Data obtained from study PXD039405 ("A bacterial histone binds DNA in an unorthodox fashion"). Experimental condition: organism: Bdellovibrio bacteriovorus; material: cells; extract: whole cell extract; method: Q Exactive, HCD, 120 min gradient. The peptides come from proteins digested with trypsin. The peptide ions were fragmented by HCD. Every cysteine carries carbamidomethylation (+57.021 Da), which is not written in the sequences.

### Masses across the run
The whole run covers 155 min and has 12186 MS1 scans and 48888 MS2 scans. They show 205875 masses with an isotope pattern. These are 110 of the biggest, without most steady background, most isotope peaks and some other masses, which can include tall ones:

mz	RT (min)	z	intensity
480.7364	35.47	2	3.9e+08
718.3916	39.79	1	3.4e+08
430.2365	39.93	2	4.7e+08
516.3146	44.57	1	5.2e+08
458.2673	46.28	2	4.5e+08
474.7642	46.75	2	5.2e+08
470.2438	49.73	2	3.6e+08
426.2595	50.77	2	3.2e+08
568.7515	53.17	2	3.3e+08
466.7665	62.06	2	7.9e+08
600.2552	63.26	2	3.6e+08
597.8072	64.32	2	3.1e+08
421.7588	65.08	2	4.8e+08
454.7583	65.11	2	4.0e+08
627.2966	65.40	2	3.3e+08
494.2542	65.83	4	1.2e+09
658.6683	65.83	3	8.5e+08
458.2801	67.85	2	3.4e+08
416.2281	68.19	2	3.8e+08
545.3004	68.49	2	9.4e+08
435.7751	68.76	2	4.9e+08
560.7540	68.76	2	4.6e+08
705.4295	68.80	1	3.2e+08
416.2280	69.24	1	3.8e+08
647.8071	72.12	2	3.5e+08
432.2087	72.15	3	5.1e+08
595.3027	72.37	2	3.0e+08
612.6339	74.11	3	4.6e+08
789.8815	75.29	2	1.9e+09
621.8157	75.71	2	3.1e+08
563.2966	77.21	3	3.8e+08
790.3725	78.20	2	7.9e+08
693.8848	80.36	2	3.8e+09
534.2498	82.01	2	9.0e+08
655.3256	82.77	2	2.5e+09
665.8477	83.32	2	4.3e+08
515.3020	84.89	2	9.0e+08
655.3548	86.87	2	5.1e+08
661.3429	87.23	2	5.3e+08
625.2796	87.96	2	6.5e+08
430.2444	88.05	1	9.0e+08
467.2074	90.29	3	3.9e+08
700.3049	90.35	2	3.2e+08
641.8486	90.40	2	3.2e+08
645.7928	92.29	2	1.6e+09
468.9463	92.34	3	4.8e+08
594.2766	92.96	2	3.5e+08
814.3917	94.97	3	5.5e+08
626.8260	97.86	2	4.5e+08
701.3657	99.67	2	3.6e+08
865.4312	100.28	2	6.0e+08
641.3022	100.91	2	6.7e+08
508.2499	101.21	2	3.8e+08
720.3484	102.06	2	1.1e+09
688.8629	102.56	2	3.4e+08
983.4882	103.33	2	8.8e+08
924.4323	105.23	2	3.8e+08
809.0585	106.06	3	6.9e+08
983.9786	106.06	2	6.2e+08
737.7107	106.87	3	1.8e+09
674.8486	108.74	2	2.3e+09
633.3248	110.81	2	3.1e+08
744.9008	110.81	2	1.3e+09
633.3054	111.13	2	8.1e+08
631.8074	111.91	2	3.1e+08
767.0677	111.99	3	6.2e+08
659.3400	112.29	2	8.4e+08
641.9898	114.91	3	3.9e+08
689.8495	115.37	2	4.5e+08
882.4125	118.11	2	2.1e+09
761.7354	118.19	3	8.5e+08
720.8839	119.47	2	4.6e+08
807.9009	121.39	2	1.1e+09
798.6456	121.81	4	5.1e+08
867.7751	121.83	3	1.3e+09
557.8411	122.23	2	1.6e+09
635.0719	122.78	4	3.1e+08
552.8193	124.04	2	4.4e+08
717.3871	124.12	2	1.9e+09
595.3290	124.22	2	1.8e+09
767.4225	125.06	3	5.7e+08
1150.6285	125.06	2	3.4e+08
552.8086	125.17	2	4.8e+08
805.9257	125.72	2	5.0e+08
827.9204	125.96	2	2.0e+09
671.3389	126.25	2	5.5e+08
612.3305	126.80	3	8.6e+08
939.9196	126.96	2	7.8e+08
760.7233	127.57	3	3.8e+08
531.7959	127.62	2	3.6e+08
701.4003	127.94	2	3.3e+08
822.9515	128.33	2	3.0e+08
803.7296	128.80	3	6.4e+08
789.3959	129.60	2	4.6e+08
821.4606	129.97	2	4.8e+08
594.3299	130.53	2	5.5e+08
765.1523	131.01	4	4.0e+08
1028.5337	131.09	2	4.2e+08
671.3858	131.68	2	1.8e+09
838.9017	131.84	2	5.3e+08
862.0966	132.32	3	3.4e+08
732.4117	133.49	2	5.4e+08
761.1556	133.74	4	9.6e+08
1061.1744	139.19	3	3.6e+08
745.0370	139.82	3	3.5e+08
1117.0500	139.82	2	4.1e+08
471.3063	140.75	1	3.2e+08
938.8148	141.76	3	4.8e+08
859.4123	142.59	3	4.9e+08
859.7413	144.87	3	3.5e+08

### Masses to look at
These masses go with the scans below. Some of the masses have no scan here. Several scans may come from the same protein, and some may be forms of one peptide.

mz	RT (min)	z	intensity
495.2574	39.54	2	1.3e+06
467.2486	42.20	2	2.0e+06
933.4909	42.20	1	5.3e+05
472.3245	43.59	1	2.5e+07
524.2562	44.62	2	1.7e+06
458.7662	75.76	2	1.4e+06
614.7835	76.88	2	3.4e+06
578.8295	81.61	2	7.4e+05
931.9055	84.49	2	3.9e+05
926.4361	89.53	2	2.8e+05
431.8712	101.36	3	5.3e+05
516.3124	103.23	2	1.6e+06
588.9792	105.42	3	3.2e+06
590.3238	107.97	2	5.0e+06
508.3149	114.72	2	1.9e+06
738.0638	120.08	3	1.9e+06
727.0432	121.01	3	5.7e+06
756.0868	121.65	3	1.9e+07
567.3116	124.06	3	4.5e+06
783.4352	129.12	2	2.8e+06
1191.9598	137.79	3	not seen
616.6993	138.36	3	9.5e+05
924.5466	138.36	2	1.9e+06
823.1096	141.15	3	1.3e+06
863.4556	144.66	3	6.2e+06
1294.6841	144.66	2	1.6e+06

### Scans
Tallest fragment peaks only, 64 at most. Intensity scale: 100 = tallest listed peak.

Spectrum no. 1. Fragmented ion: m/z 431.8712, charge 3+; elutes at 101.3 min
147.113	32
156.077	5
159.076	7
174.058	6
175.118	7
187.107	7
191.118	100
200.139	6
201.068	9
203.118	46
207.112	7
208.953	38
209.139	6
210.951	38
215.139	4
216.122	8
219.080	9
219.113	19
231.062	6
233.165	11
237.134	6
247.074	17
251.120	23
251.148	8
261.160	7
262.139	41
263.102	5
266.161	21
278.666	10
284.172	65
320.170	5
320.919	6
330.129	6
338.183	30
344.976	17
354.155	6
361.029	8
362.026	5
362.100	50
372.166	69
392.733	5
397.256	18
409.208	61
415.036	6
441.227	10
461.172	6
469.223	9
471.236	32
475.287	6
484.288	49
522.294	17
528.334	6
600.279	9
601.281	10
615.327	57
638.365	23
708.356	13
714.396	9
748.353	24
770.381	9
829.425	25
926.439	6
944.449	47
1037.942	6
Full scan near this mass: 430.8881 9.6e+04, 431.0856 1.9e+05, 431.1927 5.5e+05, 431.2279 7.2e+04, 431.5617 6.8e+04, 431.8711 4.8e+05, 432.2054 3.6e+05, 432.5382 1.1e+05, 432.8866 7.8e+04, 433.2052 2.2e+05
Top hit: AFMDDVMSLHK (prob. 99%)
Interpreted peaks: 147.113 (y1); 284.172 (y2); 397.256 (y3); 484.288 (y4); 615.327 (y5); 714.396 (y6); 829.425 (y7); 944.449 (y8); 219.113 (b2); 266.161 (y2-H2O); 926.439 (y8-H2O); 191.118 (a2); 320.170 (int SLH-H2O); 330.129 (int DDV); 338.183 (int SLH); 362.100 (int MDD); 461.172 (int MDDV); 469.223 (int MSLH)

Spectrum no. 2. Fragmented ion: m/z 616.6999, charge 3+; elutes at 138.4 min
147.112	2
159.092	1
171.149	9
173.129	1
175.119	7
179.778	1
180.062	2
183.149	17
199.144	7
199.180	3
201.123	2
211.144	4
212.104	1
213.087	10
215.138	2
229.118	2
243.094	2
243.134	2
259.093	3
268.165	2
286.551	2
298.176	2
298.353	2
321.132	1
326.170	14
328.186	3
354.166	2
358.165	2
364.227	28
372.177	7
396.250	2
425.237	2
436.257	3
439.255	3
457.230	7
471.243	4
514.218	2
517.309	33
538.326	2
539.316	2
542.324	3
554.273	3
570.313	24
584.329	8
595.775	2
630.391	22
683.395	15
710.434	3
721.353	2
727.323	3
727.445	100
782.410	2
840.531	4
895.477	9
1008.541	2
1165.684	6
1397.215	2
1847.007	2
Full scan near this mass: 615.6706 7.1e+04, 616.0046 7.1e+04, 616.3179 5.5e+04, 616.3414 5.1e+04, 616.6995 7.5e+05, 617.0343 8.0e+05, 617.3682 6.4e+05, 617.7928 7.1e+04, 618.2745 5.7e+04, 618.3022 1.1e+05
Top hit: VVEELIPDLLPLGSVVR (prob. 99%)
Interpreted peaks: 175.119 (y1); 517.309 (y5); 630.391 (y6); 727.445 (y7); 364.227 (y7²⁺); 840.531 (y8); 1165.684 (y11); 199.144 (b2); 328.186 (b3); 457.230 (b4); 570.313 (b5); 683.395 (b6); 895.477 (b8); 171.149 (a2); 183.149 (int IP-CO); 201.123 (int VE-CO); 211.144 (int IP); 213.087 (int PD); 215.138 (int EL-CO); 229.118 (int VE); 243.134 (int EL); 259.093 (int EE); 268.165 (int PLG); 326.170 (int IPD); 354.166 (int EEL-H2O); 372.177 (int EEL); 439.255 (int LIPD); 471.243 (int VEEL)

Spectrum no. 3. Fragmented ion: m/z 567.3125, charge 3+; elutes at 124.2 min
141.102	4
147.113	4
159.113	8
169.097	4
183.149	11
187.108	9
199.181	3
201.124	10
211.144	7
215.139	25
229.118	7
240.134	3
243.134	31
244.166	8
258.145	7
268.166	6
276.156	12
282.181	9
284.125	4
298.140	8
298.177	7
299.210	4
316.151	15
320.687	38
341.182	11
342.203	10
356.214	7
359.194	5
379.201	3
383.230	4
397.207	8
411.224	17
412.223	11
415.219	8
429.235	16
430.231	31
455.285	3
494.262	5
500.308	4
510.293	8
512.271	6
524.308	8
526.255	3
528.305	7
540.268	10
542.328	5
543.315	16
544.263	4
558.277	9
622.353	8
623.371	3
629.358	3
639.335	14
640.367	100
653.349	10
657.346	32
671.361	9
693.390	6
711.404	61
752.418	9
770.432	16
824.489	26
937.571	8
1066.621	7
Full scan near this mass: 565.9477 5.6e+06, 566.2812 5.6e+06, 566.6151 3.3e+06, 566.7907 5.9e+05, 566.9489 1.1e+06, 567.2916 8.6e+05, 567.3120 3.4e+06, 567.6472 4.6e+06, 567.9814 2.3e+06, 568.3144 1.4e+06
Top hit: WNSAVPFKILNGPEK (prob. 65%)
Interpreted peaks: 147.113 (y1); 276.156 (y2); 187.108 (y3²⁺); 430.231 (y4); 544.263 (y5); 657.346 (y6); 770.432 (y7); 558.277 (b5); 258.145 (y2-H2O); 412.223 (y4-H2O); 526.255 (y5-H2O); 639.335 (y6-H2O); 752.418 (y7-H2O); 268.166 (int AVP); 284.125 (int GPE)

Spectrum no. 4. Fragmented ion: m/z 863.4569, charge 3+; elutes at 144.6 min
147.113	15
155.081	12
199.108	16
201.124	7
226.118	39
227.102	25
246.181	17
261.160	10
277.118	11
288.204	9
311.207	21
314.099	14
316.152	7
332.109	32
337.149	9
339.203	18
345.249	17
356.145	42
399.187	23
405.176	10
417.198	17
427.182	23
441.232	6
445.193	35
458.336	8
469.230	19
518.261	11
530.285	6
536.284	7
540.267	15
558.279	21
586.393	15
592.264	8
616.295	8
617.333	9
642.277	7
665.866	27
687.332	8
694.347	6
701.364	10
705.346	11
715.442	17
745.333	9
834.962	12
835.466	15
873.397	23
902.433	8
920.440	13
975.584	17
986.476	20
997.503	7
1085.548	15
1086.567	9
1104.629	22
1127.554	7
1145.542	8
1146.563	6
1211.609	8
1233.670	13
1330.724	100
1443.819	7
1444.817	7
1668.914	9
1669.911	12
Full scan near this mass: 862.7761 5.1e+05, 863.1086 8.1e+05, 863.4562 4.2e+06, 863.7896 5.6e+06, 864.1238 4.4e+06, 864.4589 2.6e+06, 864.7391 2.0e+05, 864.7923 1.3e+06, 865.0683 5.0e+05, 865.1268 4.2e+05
Top hit: ESDIIFSQPGALPEEIFEQIVVK (prob. 99%)
Interpreted peaks: 147.113 (y1); 246.181 (y2); 345.249 (y3); 458.336 (y4); 586.393 (y5); 715.442 (y6); 975.584 (y8); 1104.629 (y9); 1233.670 (y10); 617.333 (y10²⁺); 1330.724 (y11); 665.866 (y11²⁺); 1443.819 (y12); 1668.914 (y15); 834.962 (y15²⁺); 332.109 (b3); 445.193 (b4); 558.279 (b5); 705.346 (b6); 920.440 (b8); 1145.542 (b11); 314.099 (b3-H2O); 427.182 (b4-H2O); 540.267 (b5-H2O); 687.332 (b6-H2O); 902.433 (b8-H2O); 417.198 (a4); 530.285 (a5); 155.081 (int PG); 199.108 (int PE-CO); 226.118 (int QP); 227.102 (int PE); 261.160 (int IF); 277.118 (int FE); 316.152 (int SDI); 339.203 (int PGAL); 356.145 (int PEE); 405.176 (int FEQ); 469.230 (int LPEE); 518.261 (int IFEQ); 616.295 (int PEEIF); 835.466 (y15²⁺ iso1); 1444.817 (y12 iso1); 1669.911 (y15 iso1)

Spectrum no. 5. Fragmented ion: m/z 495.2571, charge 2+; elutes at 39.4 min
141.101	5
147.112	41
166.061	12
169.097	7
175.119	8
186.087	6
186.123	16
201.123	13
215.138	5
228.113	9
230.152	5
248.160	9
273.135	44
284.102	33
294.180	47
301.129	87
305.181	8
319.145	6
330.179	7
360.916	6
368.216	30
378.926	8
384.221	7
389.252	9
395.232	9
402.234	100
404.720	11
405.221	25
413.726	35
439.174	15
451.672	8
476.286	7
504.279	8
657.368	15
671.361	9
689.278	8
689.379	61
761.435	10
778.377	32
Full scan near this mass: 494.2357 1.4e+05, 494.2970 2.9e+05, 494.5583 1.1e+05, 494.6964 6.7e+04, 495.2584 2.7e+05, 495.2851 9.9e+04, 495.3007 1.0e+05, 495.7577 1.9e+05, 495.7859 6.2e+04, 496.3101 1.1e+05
Top hit: YHSSLPGTK (prob. 99%)
Interpreted peaks: 147.112 (y1); 248.160 (y2); 305.181 (y3); 402.234 (y4); 689.379 (y7); 413.726 (y8²⁺); 301.129 (b2); 230.152 (y2-H2O); 384.221 (y4-H2O); 404.720 (y8-H2O²⁺); 273.135 (a2); 201.123 (int SL)

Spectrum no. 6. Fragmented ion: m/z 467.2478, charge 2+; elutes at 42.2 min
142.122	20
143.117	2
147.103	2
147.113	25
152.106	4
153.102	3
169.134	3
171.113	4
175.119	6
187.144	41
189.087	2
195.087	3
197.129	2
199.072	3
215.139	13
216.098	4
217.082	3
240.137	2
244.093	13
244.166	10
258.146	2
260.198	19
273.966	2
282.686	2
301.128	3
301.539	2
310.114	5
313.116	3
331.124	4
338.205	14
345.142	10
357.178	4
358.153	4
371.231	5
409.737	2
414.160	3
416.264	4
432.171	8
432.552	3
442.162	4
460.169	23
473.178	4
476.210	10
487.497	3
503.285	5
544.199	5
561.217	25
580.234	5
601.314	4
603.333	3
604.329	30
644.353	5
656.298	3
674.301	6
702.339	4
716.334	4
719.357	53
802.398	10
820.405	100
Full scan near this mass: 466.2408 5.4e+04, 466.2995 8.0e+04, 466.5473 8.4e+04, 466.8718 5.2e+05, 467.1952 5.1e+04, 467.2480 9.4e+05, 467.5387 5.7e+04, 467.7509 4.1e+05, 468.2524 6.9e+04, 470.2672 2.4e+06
Top hit: ITDTNEIK (prob. 99%)
Interpreted peaks: 147.113 (y1); 260.198 (y2); 503.285 (y4); 604.329 (y5); 719.357 (y6); 820.405 (y7); 215.139 (b2); 674.301 (b6); 371.231 (y3-H2O); 802.398 (y7-H2O); 197.129 (b2-H2O); 187.144 (a2); 189.087 (int TD-CO); 199.072 (int TD-H2O); 216.098 (int TN); 217.082 (int TD); 244.093 (int NE); 313.116 (int DTN-H2O); 331.124 (int DTN); 345.142 (int TNE); 357.178 (int NEI); 432.171 (int TDTN); 460.169 (int DTNE)

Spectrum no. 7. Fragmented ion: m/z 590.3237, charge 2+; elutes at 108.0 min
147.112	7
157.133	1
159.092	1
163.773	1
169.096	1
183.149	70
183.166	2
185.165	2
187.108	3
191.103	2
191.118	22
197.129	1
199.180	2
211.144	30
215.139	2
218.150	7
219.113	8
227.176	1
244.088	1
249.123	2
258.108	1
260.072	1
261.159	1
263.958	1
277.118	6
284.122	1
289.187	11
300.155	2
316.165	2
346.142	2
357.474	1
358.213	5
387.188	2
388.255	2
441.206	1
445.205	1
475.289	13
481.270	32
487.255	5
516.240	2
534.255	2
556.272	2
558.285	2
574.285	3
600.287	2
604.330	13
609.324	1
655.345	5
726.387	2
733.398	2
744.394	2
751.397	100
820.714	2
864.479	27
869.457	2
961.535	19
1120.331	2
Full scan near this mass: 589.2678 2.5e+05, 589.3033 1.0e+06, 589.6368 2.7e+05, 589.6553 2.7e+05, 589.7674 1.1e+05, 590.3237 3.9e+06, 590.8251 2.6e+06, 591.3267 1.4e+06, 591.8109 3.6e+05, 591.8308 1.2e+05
Top hit: FAPIFESVAAK (prob. 99%)
Interpreted peaks: 147.112 (y1); 218.150 (y2); 289.187 (y3); 388.255 (y4); 475.289 (y5); 604.330 (y6); 751.397 (y7); 864.479 (y8); 961.535 (y9); 481.270 (y9²⁺); 219.113 (b2); 316.165 (b3); 191.118 (a2); 169.096 (int AP); 183.149 (int PI-CO); 187.108 (int SV); 211.144 (int PI); 249.123 (int FE-CO); 261.159 (int IF); 277.118 (int FE); 358.213 (int PIF); 387.188 (int ESVA); 487.255 (int PIFE); 574.285 (int PIFES)

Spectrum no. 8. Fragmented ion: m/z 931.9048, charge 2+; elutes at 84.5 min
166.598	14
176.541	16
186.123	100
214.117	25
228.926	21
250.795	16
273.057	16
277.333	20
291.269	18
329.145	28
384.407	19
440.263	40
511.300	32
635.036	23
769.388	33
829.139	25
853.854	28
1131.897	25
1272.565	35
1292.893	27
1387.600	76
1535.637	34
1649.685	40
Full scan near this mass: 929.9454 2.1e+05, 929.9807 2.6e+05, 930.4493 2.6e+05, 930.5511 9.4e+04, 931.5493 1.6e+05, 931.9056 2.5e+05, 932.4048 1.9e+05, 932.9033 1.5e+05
Top hit: NVDFDDTTADEEAPAPR (prob. 90%)
Interpreted peaks: 440.263 (y4); 511.300 (y5); 769.388 (y7); 1272.565 (y12); 1387.600 (y13); 1649.685 (y15); 214.117 (b2); 329.145 (b3); 186.123 (a2)

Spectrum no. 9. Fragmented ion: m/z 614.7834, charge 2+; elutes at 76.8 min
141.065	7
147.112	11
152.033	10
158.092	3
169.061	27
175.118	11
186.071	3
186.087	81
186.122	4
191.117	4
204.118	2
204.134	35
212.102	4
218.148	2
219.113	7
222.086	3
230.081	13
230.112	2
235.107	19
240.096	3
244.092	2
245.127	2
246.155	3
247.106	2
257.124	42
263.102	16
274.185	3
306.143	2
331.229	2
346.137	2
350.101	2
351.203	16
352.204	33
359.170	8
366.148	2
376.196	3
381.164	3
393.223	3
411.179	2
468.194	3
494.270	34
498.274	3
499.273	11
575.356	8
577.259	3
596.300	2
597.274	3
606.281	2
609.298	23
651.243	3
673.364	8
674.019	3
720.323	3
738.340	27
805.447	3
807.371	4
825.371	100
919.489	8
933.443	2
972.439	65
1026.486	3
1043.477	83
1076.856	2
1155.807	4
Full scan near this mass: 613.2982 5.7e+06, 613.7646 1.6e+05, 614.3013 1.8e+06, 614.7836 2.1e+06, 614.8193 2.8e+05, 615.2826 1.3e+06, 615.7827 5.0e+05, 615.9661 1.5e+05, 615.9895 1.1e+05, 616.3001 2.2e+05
Top hit: GQAFSEDTFAR (prob. 99%)
Interpreted peaks: 175.118 (y1); 246.155 (y2); 393.223 (y3); 494.270 (y4); 609.298 (y5); 738.340 (y6); 825.371 (y7); 972.439 (y8); 1043.477 (y9); 186.087 (b2); 257.124 (b3); 376.196 (y3-NH3); 720.323 (y6-H2O); 169.061 (b2-NH3); 240.096 (b3-NH3); 158.092 (a2); 191.117 (int AF-CO); 219.113 (int AF); 235.107 (int FS); 306.143 (int AFS)

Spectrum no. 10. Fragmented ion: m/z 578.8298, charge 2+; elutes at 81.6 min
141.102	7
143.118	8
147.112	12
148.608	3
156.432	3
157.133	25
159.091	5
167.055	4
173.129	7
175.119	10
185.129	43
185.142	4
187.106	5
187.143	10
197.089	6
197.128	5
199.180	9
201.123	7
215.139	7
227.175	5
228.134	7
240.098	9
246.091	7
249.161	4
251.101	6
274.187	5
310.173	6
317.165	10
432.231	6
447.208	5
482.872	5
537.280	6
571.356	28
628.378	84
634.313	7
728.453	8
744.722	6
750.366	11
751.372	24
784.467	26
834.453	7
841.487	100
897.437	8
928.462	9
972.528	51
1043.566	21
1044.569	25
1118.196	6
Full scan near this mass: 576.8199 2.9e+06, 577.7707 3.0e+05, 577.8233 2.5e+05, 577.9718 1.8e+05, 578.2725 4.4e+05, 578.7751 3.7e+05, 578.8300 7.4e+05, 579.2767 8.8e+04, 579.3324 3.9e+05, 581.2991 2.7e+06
Top hit: IAMGGVGPTVVR (prob. 99%)
Interpreted peaks: 175.119 (y1); 274.187 (y2); 571.356 (y5); 628.378 (y6); 784.467 (y8); 841.487 (y9); 972.528 (y10); 1043.566 (y11); 185.129 (b2); 157.133 (a2); 173.129 (int TV-CO); 201.123 (int TV); 246.091 (int MGG); 1044.569 (y11 iso1)

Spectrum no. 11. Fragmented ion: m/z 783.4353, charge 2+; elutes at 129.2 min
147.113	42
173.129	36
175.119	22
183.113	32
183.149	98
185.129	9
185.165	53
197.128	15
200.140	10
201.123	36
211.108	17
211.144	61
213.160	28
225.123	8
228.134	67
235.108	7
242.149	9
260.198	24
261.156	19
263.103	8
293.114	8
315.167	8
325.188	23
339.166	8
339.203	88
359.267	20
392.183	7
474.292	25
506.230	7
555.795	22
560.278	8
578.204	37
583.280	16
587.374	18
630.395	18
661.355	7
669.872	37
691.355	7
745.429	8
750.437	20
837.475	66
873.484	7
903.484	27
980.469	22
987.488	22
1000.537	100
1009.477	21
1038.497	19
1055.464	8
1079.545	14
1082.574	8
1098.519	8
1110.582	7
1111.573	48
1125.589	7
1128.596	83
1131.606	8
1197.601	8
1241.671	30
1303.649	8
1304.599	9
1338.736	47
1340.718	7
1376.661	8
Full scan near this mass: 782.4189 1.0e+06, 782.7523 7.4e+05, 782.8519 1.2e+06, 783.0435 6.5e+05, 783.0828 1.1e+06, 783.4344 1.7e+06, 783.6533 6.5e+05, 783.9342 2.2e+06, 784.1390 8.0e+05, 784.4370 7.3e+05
Top hit: LNPLQYSYLDVLK (prob. 99%)
Interpreted peaks: 147.113 (y1); 260.198 (y2); 359.267 (y3); 474.292 (y4); 587.374 (y5); 750.437 (y6); 837.475 (y7); 1000.537 (y8); 1128.596 (y9); 1241.671 (y10); 1338.736 (y11); 669.872 (y11²⁺); 228.134 (b2); 325.188 (b3); 1110.582 (y9-H2O); 1111.573 (y9-NH3); 555.795 (y9-H2O²⁺); 661.355 (y11-NH3²⁺); 211.108 (b2-NH3); 200.140 (a2); 183.149 (int PL-CO); 185.165 (int VL-CO); 211.144 (int PL); 213.160 (int VL); 242.149 (int LQ); 339.203 (int PLQ); 392.183 (int YLD)

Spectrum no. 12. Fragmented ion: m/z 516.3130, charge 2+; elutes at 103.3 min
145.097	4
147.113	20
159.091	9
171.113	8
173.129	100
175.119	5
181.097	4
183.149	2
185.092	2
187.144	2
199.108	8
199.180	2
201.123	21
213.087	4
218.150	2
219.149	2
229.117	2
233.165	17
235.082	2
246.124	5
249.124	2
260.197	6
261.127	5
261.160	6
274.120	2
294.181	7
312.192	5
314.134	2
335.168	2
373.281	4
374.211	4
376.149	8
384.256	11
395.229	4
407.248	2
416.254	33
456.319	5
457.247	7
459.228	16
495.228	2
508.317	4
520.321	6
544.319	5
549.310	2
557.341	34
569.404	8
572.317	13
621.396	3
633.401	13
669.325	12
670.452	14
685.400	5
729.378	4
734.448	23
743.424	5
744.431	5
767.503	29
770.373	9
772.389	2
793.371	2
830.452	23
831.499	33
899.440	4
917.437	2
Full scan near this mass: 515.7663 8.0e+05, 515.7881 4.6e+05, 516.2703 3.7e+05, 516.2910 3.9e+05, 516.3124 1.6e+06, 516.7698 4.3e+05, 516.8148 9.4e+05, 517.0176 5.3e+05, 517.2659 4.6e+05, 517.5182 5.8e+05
Top hit: SIPTLM[Oxidation]IIK (prob. 99%)
Interpreted peaks: 147.113 (y1); 260.197 (y2); 373.281 (y3); 520.321 (y4); 633.401 (y5); 734.448 (y6); 831.499 (y7); 416.254 (y7²⁺); 201.123 (b2); 456.319 (y4-CH4SO); 569.404 (y5-CH4SO); 670.452 (y6-CH4SO); 767.503 (y7-CH4SO); 384.256 (y7-CH4SO²⁺); 407.248 (y7-H2O²⁺); 173.129 (a2); 171.113 (int PT-CO); 181.097 (int PT-H2O); 199.108 (int PT); 261.127 (int LM[Oxidation]); 312.192 (int IPT); 374.211 (int LM[Oxidation]I); 459.228 (int PTLM[Oxidation]); 685.400 (int PTLM[Oxidation]II)
Probably mixed in: IFTPDYFK, 2+, precursor 515.77. Ions: 261.160 (b2); 294.181 (y2); 457.247 (y3); 669.325 (y5); 770.373 (y6); 917.437 (y7)

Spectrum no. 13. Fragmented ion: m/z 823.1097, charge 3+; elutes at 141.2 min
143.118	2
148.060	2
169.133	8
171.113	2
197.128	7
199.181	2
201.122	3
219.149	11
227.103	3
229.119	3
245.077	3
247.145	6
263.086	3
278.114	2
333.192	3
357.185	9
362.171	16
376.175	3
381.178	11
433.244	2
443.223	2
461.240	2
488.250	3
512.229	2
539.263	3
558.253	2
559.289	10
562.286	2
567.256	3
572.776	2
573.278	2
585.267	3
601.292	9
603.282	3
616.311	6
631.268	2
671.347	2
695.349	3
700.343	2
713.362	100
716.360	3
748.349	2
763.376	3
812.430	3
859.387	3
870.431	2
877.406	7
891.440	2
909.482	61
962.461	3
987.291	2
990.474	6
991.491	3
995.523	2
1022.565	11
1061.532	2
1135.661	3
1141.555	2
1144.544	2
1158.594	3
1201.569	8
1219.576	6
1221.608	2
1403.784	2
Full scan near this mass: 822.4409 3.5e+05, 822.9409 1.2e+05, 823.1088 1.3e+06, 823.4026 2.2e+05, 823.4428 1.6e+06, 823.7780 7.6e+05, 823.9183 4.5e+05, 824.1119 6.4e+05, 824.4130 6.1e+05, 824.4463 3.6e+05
Top hit: VFDVTADEIATGILIPVPGPEWK (prob. 99%)
Interpreted peaks: 333.192 (y2); 559.289 (y4); 616.311 (y5); 713.362 (y6); 357.185 (y6²⁺); 812.430 (y7); 909.482 (y8); 1022.565 (y9); 1135.661 (y10); 247.145 (b2); 362.171 (b3); 461.240 (b4); 562.286 (b5); 748.349 (b7); 877.406 (b8); 990.474 (b9); 1061.532 (b10); 1219.576 (b12); 695.349 (y6-H2O); 995.523 (y19-NH3²⁺); 443.223 (b4-H2O); 859.387 (b8-H2O); 1144.544 (b11-H2O); 1201.569 (b12-H2O); 219.149 (a2); 433.244 (a4); 143.118 (int GI-CO); 169.133 (int PV-CO); 171.113 (int GI); 197.128 (int PV); 201.122 (int VT); 227.103 (int PE); 245.077 (int DE); 381.178 (int PGPE); 567.256 (int PGPEW)

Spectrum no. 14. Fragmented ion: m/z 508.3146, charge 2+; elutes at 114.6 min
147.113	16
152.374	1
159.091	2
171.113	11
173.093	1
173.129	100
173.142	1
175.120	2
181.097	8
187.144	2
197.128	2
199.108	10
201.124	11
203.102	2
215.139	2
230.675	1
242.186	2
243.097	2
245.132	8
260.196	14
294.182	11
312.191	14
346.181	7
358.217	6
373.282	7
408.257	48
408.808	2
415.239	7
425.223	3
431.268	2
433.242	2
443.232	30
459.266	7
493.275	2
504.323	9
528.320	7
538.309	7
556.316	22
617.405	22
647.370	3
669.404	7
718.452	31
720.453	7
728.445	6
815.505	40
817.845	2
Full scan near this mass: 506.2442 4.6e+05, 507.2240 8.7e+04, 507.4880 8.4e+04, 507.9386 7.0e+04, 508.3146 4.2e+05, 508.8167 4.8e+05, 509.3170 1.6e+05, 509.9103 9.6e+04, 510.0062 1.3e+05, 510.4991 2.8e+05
Relative to scan 12, this peptide measures about 16.00 Da lighter. Shared peaks include scan 12's b2, y1, y2 and y3. Moved by the same mass, divided by the ion's charge: that scan's y4 to 504.323, y5 to 617.405, y6 to 718.452, y7 to 815.505, y7²⁺ to 408.257.
Top hit: SIPTLMIIK (prob. 99%)
Interpreted peaks: 147.113 (y1); 260.196 (y2); 373.282 (y3); 504.323 (y4); 617.405 (y5); 718.452 (y6); 815.505 (y7); 408.257 (y7²⁺); 201.124 (b2); 242.186 (y2-H2O); 173.129 (a2); 171.113 (int PT-CO); 181.097 (int PT-H2O); 187.144 (int TL-CO); 197.128 (int TL-H2O); 199.108 (int PT); 215.139 (int TL); 245.132 (int LM); 294.182 (int IPT-H2O); 312.191 (int IPT); 346.181 (int TLM); 358.217 (int LMI); 443.232 (int PTLM); 459.266 (int TLMI); 556.316 (int PTLMI); 669.404 (int PTLMII)

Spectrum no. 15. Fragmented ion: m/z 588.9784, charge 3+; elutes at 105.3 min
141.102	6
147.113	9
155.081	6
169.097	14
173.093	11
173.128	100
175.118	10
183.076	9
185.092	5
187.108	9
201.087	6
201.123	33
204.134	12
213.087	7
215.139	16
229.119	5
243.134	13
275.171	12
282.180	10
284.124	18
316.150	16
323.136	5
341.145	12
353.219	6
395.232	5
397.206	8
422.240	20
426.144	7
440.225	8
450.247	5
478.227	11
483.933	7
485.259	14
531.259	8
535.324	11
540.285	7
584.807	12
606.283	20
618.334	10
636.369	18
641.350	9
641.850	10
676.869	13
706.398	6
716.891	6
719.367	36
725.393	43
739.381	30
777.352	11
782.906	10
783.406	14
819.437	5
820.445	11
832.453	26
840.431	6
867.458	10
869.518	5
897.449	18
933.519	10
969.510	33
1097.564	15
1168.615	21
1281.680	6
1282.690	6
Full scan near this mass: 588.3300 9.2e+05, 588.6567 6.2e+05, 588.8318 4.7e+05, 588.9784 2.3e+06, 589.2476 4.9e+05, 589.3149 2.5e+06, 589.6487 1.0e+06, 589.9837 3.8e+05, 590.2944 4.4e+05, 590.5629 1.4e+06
Top hit: SLDPALAQHLLQSSER (prob. 99%)
Interpreted peaks: 175.118 (y1); 478.227 (y4); 606.283 (y5); 719.367 (y6); 832.453 (y7); 969.510 (y8); 485.259 (y8²⁺); 1097.564 (y9); 1168.615 (y10); 584.807 (y10²⁺); 1281.680 (y11); 641.350 (y11²⁺); 676.869 (y12²⁺); 725.393 (y13²⁺); 483.933 (y13³⁺); 782.906 (y14²⁺); 201.123 (b2); 316.150 (b3); 540.285 (y9-H2O²⁺); 173.128 (a2); 141.102 (int PA-CO); 169.097 (int PA); 185.092 (int DP-CO); 213.087 (int DP); 229.119 (int LD); 282.180 (int PAL); 284.124 (int DPA); 353.219 (int PALA); 397.206 (int LDPA); 450.247 (int LAQH); 618.334 (int PALAQH); 641.850 (y11²⁺ iso1); 783.406 (y14²⁺ iso1); 1282.690 (y11 iso1)

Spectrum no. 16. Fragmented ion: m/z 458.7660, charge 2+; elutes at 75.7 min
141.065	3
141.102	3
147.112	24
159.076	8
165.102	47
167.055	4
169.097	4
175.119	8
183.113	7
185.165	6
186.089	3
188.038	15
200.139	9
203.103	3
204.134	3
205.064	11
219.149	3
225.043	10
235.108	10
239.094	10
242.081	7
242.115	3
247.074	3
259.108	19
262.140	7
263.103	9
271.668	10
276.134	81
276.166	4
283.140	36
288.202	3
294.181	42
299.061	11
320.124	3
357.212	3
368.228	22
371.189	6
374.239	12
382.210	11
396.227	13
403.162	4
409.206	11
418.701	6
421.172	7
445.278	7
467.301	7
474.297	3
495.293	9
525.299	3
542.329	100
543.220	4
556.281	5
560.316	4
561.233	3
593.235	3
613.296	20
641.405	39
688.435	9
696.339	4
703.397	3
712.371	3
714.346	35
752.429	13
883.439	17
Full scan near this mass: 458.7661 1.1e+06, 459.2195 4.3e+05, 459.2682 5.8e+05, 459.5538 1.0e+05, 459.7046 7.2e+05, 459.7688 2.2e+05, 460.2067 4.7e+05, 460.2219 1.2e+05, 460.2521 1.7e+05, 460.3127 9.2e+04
Top hit: FQVPANIK (prob. 99%)
Interpreted peaks: 147.112 (y1); 374.239 (y3); 445.278 (y4); 542.329 (y5); 271.668 (y5²⁺); 276.134 (b2); 357.212 (y3-NH3); 525.299 (y5-NH3); 752.429 (y7-NH3); 259.108 (b2-NH3); 283.140 (int PAN); 382.210 (int VPAN); 396.227 (int QVPA)

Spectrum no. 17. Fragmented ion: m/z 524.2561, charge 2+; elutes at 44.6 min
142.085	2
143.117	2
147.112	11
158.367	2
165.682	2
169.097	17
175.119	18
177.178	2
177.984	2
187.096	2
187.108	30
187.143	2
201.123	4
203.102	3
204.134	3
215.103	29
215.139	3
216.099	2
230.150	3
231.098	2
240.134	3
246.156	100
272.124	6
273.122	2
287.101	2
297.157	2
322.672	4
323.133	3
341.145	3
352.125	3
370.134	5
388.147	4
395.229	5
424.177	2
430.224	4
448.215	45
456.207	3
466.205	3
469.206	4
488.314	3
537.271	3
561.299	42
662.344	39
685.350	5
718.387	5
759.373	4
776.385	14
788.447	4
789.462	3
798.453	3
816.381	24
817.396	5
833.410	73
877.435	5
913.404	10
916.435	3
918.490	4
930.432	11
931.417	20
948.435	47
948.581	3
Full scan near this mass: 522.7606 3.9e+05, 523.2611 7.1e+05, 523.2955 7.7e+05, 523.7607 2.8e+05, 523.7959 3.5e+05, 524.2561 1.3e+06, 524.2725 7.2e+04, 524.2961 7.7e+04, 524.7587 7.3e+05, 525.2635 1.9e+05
Top hit: VDGNTISDAR (prob. 99%)
Interpreted peaks: 175.119 (y1); 246.156 (y2); 448.215 (y4); 561.299 (y5); 662.344 (y6); 776.385 (y7); 833.410 (y8); 948.435 (y9); 215.103 (b2); 272.124 (b3); 322.672 (y6-H2O²⁺); 816.381 (y8-NH3); 930.432 (y9-H2O); 931.417 (y9-NH3); 466.205 (y9-NH3²⁺); 469.206 (b5-H2O); 187.108 (a2); 187.143 (int TI-CO); 201.123 (int IS); 215.139 (int TI); 216.099 (int NT); 287.101 (int DGN); 388.147 (int DGNT)

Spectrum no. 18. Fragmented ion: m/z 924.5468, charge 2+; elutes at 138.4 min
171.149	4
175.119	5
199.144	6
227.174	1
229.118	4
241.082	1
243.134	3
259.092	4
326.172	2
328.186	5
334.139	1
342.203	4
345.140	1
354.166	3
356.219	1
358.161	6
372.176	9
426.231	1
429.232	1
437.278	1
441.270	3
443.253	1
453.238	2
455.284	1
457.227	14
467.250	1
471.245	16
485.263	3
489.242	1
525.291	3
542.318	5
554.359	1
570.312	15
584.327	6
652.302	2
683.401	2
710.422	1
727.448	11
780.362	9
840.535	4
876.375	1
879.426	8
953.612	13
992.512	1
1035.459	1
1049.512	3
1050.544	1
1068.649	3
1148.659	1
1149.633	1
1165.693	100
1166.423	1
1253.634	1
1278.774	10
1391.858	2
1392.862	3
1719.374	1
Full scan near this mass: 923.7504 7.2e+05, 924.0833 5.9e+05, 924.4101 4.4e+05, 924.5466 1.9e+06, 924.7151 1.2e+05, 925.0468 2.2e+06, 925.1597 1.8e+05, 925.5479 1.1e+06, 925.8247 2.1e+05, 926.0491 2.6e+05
Same neutral mass as scan 2, in a different charge state and at about the same time. Recurring here: that scan's b3, b4, b5, b6, y1, y7, y8 and y11.
Top hit: VVEELIPDLLPLGSVVR (prob. 99%)
Interpreted peaks: 175.119 (y1); 727.448 (y7); 840.535 (y8); 953.612 (y9); 1068.649 (y10); 1165.693 (y11); 1278.774 (y12); 1391.858 (y13); 199.144 (b2); 328.186 (b3); 457.227 (b4); 570.312 (b5); 683.401 (b6); 710.422 (y7-NH3); 1148.659 (y11-NH3); 171.149 (a2); 429.232 (a4); 542.318 (a5); 227.174 (int LI); 229.118 (int VE); 241.082 (int EE-H2O); 243.134 (int EL); 259.092 (int EE); 326.172 (int IPD); 342.203 (int DLL); 354.166 (int EEL-H2O); 356.219 (int ELI); 358.161 (int VEE); 372.176 (int EEL); 471.245 (int VEEL); 485.263 (int EELI)

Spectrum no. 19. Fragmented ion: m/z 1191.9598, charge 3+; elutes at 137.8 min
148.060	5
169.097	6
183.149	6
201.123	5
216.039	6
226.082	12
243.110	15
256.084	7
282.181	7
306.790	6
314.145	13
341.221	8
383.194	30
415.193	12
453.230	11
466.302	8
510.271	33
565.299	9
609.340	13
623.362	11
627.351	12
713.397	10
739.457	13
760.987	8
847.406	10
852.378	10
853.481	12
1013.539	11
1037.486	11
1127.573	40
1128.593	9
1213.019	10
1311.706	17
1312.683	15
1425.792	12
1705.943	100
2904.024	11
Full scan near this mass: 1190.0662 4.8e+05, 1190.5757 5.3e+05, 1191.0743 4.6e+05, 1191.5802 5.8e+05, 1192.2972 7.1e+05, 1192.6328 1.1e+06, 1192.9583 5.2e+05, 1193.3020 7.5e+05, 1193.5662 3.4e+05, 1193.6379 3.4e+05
Top hit: NQATLVGNVMNGSPIGDSIPALLALDAEVHLQSTK (prob. 60%)
Interpreted peaks: 713.397 (y6); 1127.573 (y10); 1311.706 (y12); 1705.943 (y16); 853.481 (y16²⁺); 243.110 (b2); 314.145 (b3); 415.193 (b4); 627.351 (b6); 226.082 (b2-NH3); 510.271 (b5-H2O); 609.340 (b6-H2O); 169.097 (int PA); 201.123 (int SI); 282.181 (int IPA); 383.194 (int PIGD); 466.302 (int PALLA)

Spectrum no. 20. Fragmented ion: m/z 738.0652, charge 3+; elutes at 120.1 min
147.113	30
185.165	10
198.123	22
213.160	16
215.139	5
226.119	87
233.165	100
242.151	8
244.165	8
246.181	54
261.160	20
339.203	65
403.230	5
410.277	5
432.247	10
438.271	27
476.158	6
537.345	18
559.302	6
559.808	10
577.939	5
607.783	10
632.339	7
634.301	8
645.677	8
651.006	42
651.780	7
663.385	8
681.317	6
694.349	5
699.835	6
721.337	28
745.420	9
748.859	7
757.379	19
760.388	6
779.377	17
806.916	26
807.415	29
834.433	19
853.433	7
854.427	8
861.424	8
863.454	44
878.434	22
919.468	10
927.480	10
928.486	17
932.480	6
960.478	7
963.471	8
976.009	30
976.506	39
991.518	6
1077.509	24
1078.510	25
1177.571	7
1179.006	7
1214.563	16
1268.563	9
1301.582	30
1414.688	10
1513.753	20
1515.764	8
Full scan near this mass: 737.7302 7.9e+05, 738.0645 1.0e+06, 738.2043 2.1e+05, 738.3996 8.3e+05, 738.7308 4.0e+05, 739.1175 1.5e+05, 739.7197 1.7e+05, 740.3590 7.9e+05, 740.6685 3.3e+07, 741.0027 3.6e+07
Top hit: FIPQLVVLSHNELSSDADVK picked at isotope +1 (prob. 90%)
Interpreted peaks: 147.113 (y1); 246.181 (y2); 432.247 (y4); 634.301 (y6); 721.337 (y7); 834.433 (y8); 963.471 (y9); 1077.509 (y10); 1214.563 (y11); 607.783 (y11²⁺); 1301.582 (y12); 1414.688 (y13); 1513.753 (y14); 757.379 (y14²⁺); 806.916 (y15²⁺); 863.454 (y16²⁺); 927.480 (y17²⁺); 976.009 (y18²⁺); 651.006 (y18³⁺); 261.160 (b2); 748.859 (y14-NH3²⁺); 233.165 (a2); 185.165 (int LV-CO); 198.123 (int PQ-CO); 213.160 (int LV); 226.119 (int PQ); 242.151 (int QL); 339.203 (int IPQ); 438.271 (int PQLV); 807.415 (y15²⁺ iso1); 976.506 (y18²⁺ iso1); 1078.510 (y10 iso1)

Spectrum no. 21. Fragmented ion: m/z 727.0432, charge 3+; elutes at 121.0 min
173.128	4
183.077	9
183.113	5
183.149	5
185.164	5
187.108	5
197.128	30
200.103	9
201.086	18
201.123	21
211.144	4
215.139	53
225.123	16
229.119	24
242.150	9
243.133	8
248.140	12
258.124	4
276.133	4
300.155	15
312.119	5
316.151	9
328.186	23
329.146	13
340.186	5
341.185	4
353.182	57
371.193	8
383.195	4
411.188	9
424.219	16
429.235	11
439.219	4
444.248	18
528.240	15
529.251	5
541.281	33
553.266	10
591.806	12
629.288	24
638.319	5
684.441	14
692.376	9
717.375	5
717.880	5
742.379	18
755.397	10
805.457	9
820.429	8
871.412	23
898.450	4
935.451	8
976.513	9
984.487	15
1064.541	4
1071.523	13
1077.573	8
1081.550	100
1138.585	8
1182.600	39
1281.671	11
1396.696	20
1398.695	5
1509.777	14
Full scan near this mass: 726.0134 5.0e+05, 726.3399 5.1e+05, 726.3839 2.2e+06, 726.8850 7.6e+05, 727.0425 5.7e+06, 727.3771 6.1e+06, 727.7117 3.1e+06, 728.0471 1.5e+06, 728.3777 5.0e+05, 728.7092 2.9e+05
Top hit: EIQAEVLDVTPLEITHEDK (prob. 99%)
Interpreted peaks: 528.240 (y4); 629.288 (y5); 742.379 (y6); 871.412 (y7); 1081.550 (y9); 541.281 (y9²⁺); 1182.600 (y10); 591.806 (y10²⁺); 1281.671 (y11); 1396.696 (y12); 1509.777 (y13); 755.397 (y13²⁺); 243.133 (b2); 371.193 (b3); 898.450 (b8); 225.123 (b2-H2O); 353.182 (b3-H2O); 424.219 (b4-H2O); 553.266 (b5-H2O); 215.139 (a2); 173.128 (int VT-CO); 183.077 (int AE-H2O); 183.113 (int VT-H2O); 183.149 (int PL-CO); 200.103 (int QA); 201.086 (int AE); 201.123 (int VT); 211.144 (int PL); 229.119 (int EV); 242.150 (int IQ); 300.155 (int AEV); 316.151 (int DVT); 328.186 (int VLD); 329.146 (int QAE); 340.186 (int PLE); 429.235 (int LDVT)

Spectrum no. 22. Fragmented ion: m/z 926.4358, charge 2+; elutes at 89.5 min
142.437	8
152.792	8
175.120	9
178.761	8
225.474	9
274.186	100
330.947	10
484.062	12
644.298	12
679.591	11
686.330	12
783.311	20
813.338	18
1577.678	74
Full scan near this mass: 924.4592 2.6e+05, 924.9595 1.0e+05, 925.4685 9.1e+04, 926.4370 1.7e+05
Top hit: unidentified

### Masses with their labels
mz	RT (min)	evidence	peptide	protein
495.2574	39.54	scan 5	YHSSLPGTK	xdhA
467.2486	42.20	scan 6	ITDTNEIK	xdhA
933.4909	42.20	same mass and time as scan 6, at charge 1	ITDTNEIK	xdhA
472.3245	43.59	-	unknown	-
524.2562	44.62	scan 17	VDGNTISDAR	xdhA
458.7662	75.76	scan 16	FQVPANIK	Putative cAMP-dependent protein kinase (Q6MMX0)
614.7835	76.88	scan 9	GQAFSEDTFAR	xdhA
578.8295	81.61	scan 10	IAMGGVGPTVVR	xdhA
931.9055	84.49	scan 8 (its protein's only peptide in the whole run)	NVDFDDTTADEEAPAPR	fliO (rests on one peptide)
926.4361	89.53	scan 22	unknown	-
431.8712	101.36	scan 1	AFMDDVMSLHK	xdhA
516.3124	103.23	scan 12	SIPTLM[Oxidation]IIK	trx
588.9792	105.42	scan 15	SLDPALAQHLLQSSER	Putative cAMP-dependent protein kinase (Q6MMX0)
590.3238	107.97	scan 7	FAPIFESVAAK	trx
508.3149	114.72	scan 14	SIPTLMIIK	trx
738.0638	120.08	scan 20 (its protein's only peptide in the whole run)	FIPQLVVLSHNELSSDADVK picked at isotope +1	flhA (rests on one peptide)
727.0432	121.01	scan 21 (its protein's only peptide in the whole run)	EIQAEVLDVTPLEITHEDK	FxsA protein (Q6MHL8) (rests on one peptide)
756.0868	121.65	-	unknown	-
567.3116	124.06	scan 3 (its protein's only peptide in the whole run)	WNSAVPFKILNGPEK (uncertain)	Endonuclease/exonuclease/phosphatase family protein (A0AAQ1P4L1), if the peptide is right (rests on one peptide)
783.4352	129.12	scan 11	LNPLQYSYLDVLK	Putative cAMP-dependent protein kinase (Q6MMX0)
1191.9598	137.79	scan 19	NQATLVGNVMNGSPIGDSIPALLALDAEVHLQSTK (uncertain)	xdhA, if the peptide is right
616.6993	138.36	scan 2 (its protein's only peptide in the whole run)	VVEELIPDLLPLGSVVR	flhA (rests on one peptide)
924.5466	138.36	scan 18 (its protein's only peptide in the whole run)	VVEELIPDLLPLGSVVR	flhA (rests on one peptide)
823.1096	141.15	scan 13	VFDVTADEIATGILIPVPGPEWK	xdhA
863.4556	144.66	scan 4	ESDIIFSQPGALPEEIFEQIVVK	trx
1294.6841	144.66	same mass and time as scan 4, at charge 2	ESDIIFSQPGALPEEIFEQIVVK	trx

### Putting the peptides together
- Scans 1, 5, 6, 9, 10, 13 and 17: 7 peptides of Xanthine dehydrogenase (xdhA, Q6MJY3). These scans cover residues 36-44, 244-262, 354-376, 401-422 and 432-442 of its 487 residues. Scan 19 may belong here too.
- Scans 2, 18 and 20: 2 peptides of Flagellar biosynthesis protein FlhA (flhA, Q6MI51). These scans cover residues 522-538 and 669-688 of its 699 residues.
- Scans 4, 7, 12 and 14: 3 peptides of Thioredoxin (trx, Q6MRB6). These scans cover residues 36-46 and 71-102 of its 116 residues.
- Scans 11, 15 and 16: 3 peptides of Putative cAMP-dependent protein kinase (Bd1502, Q6MMX0). These scans cover residues 78-90 and 169-192 of its 416 residues.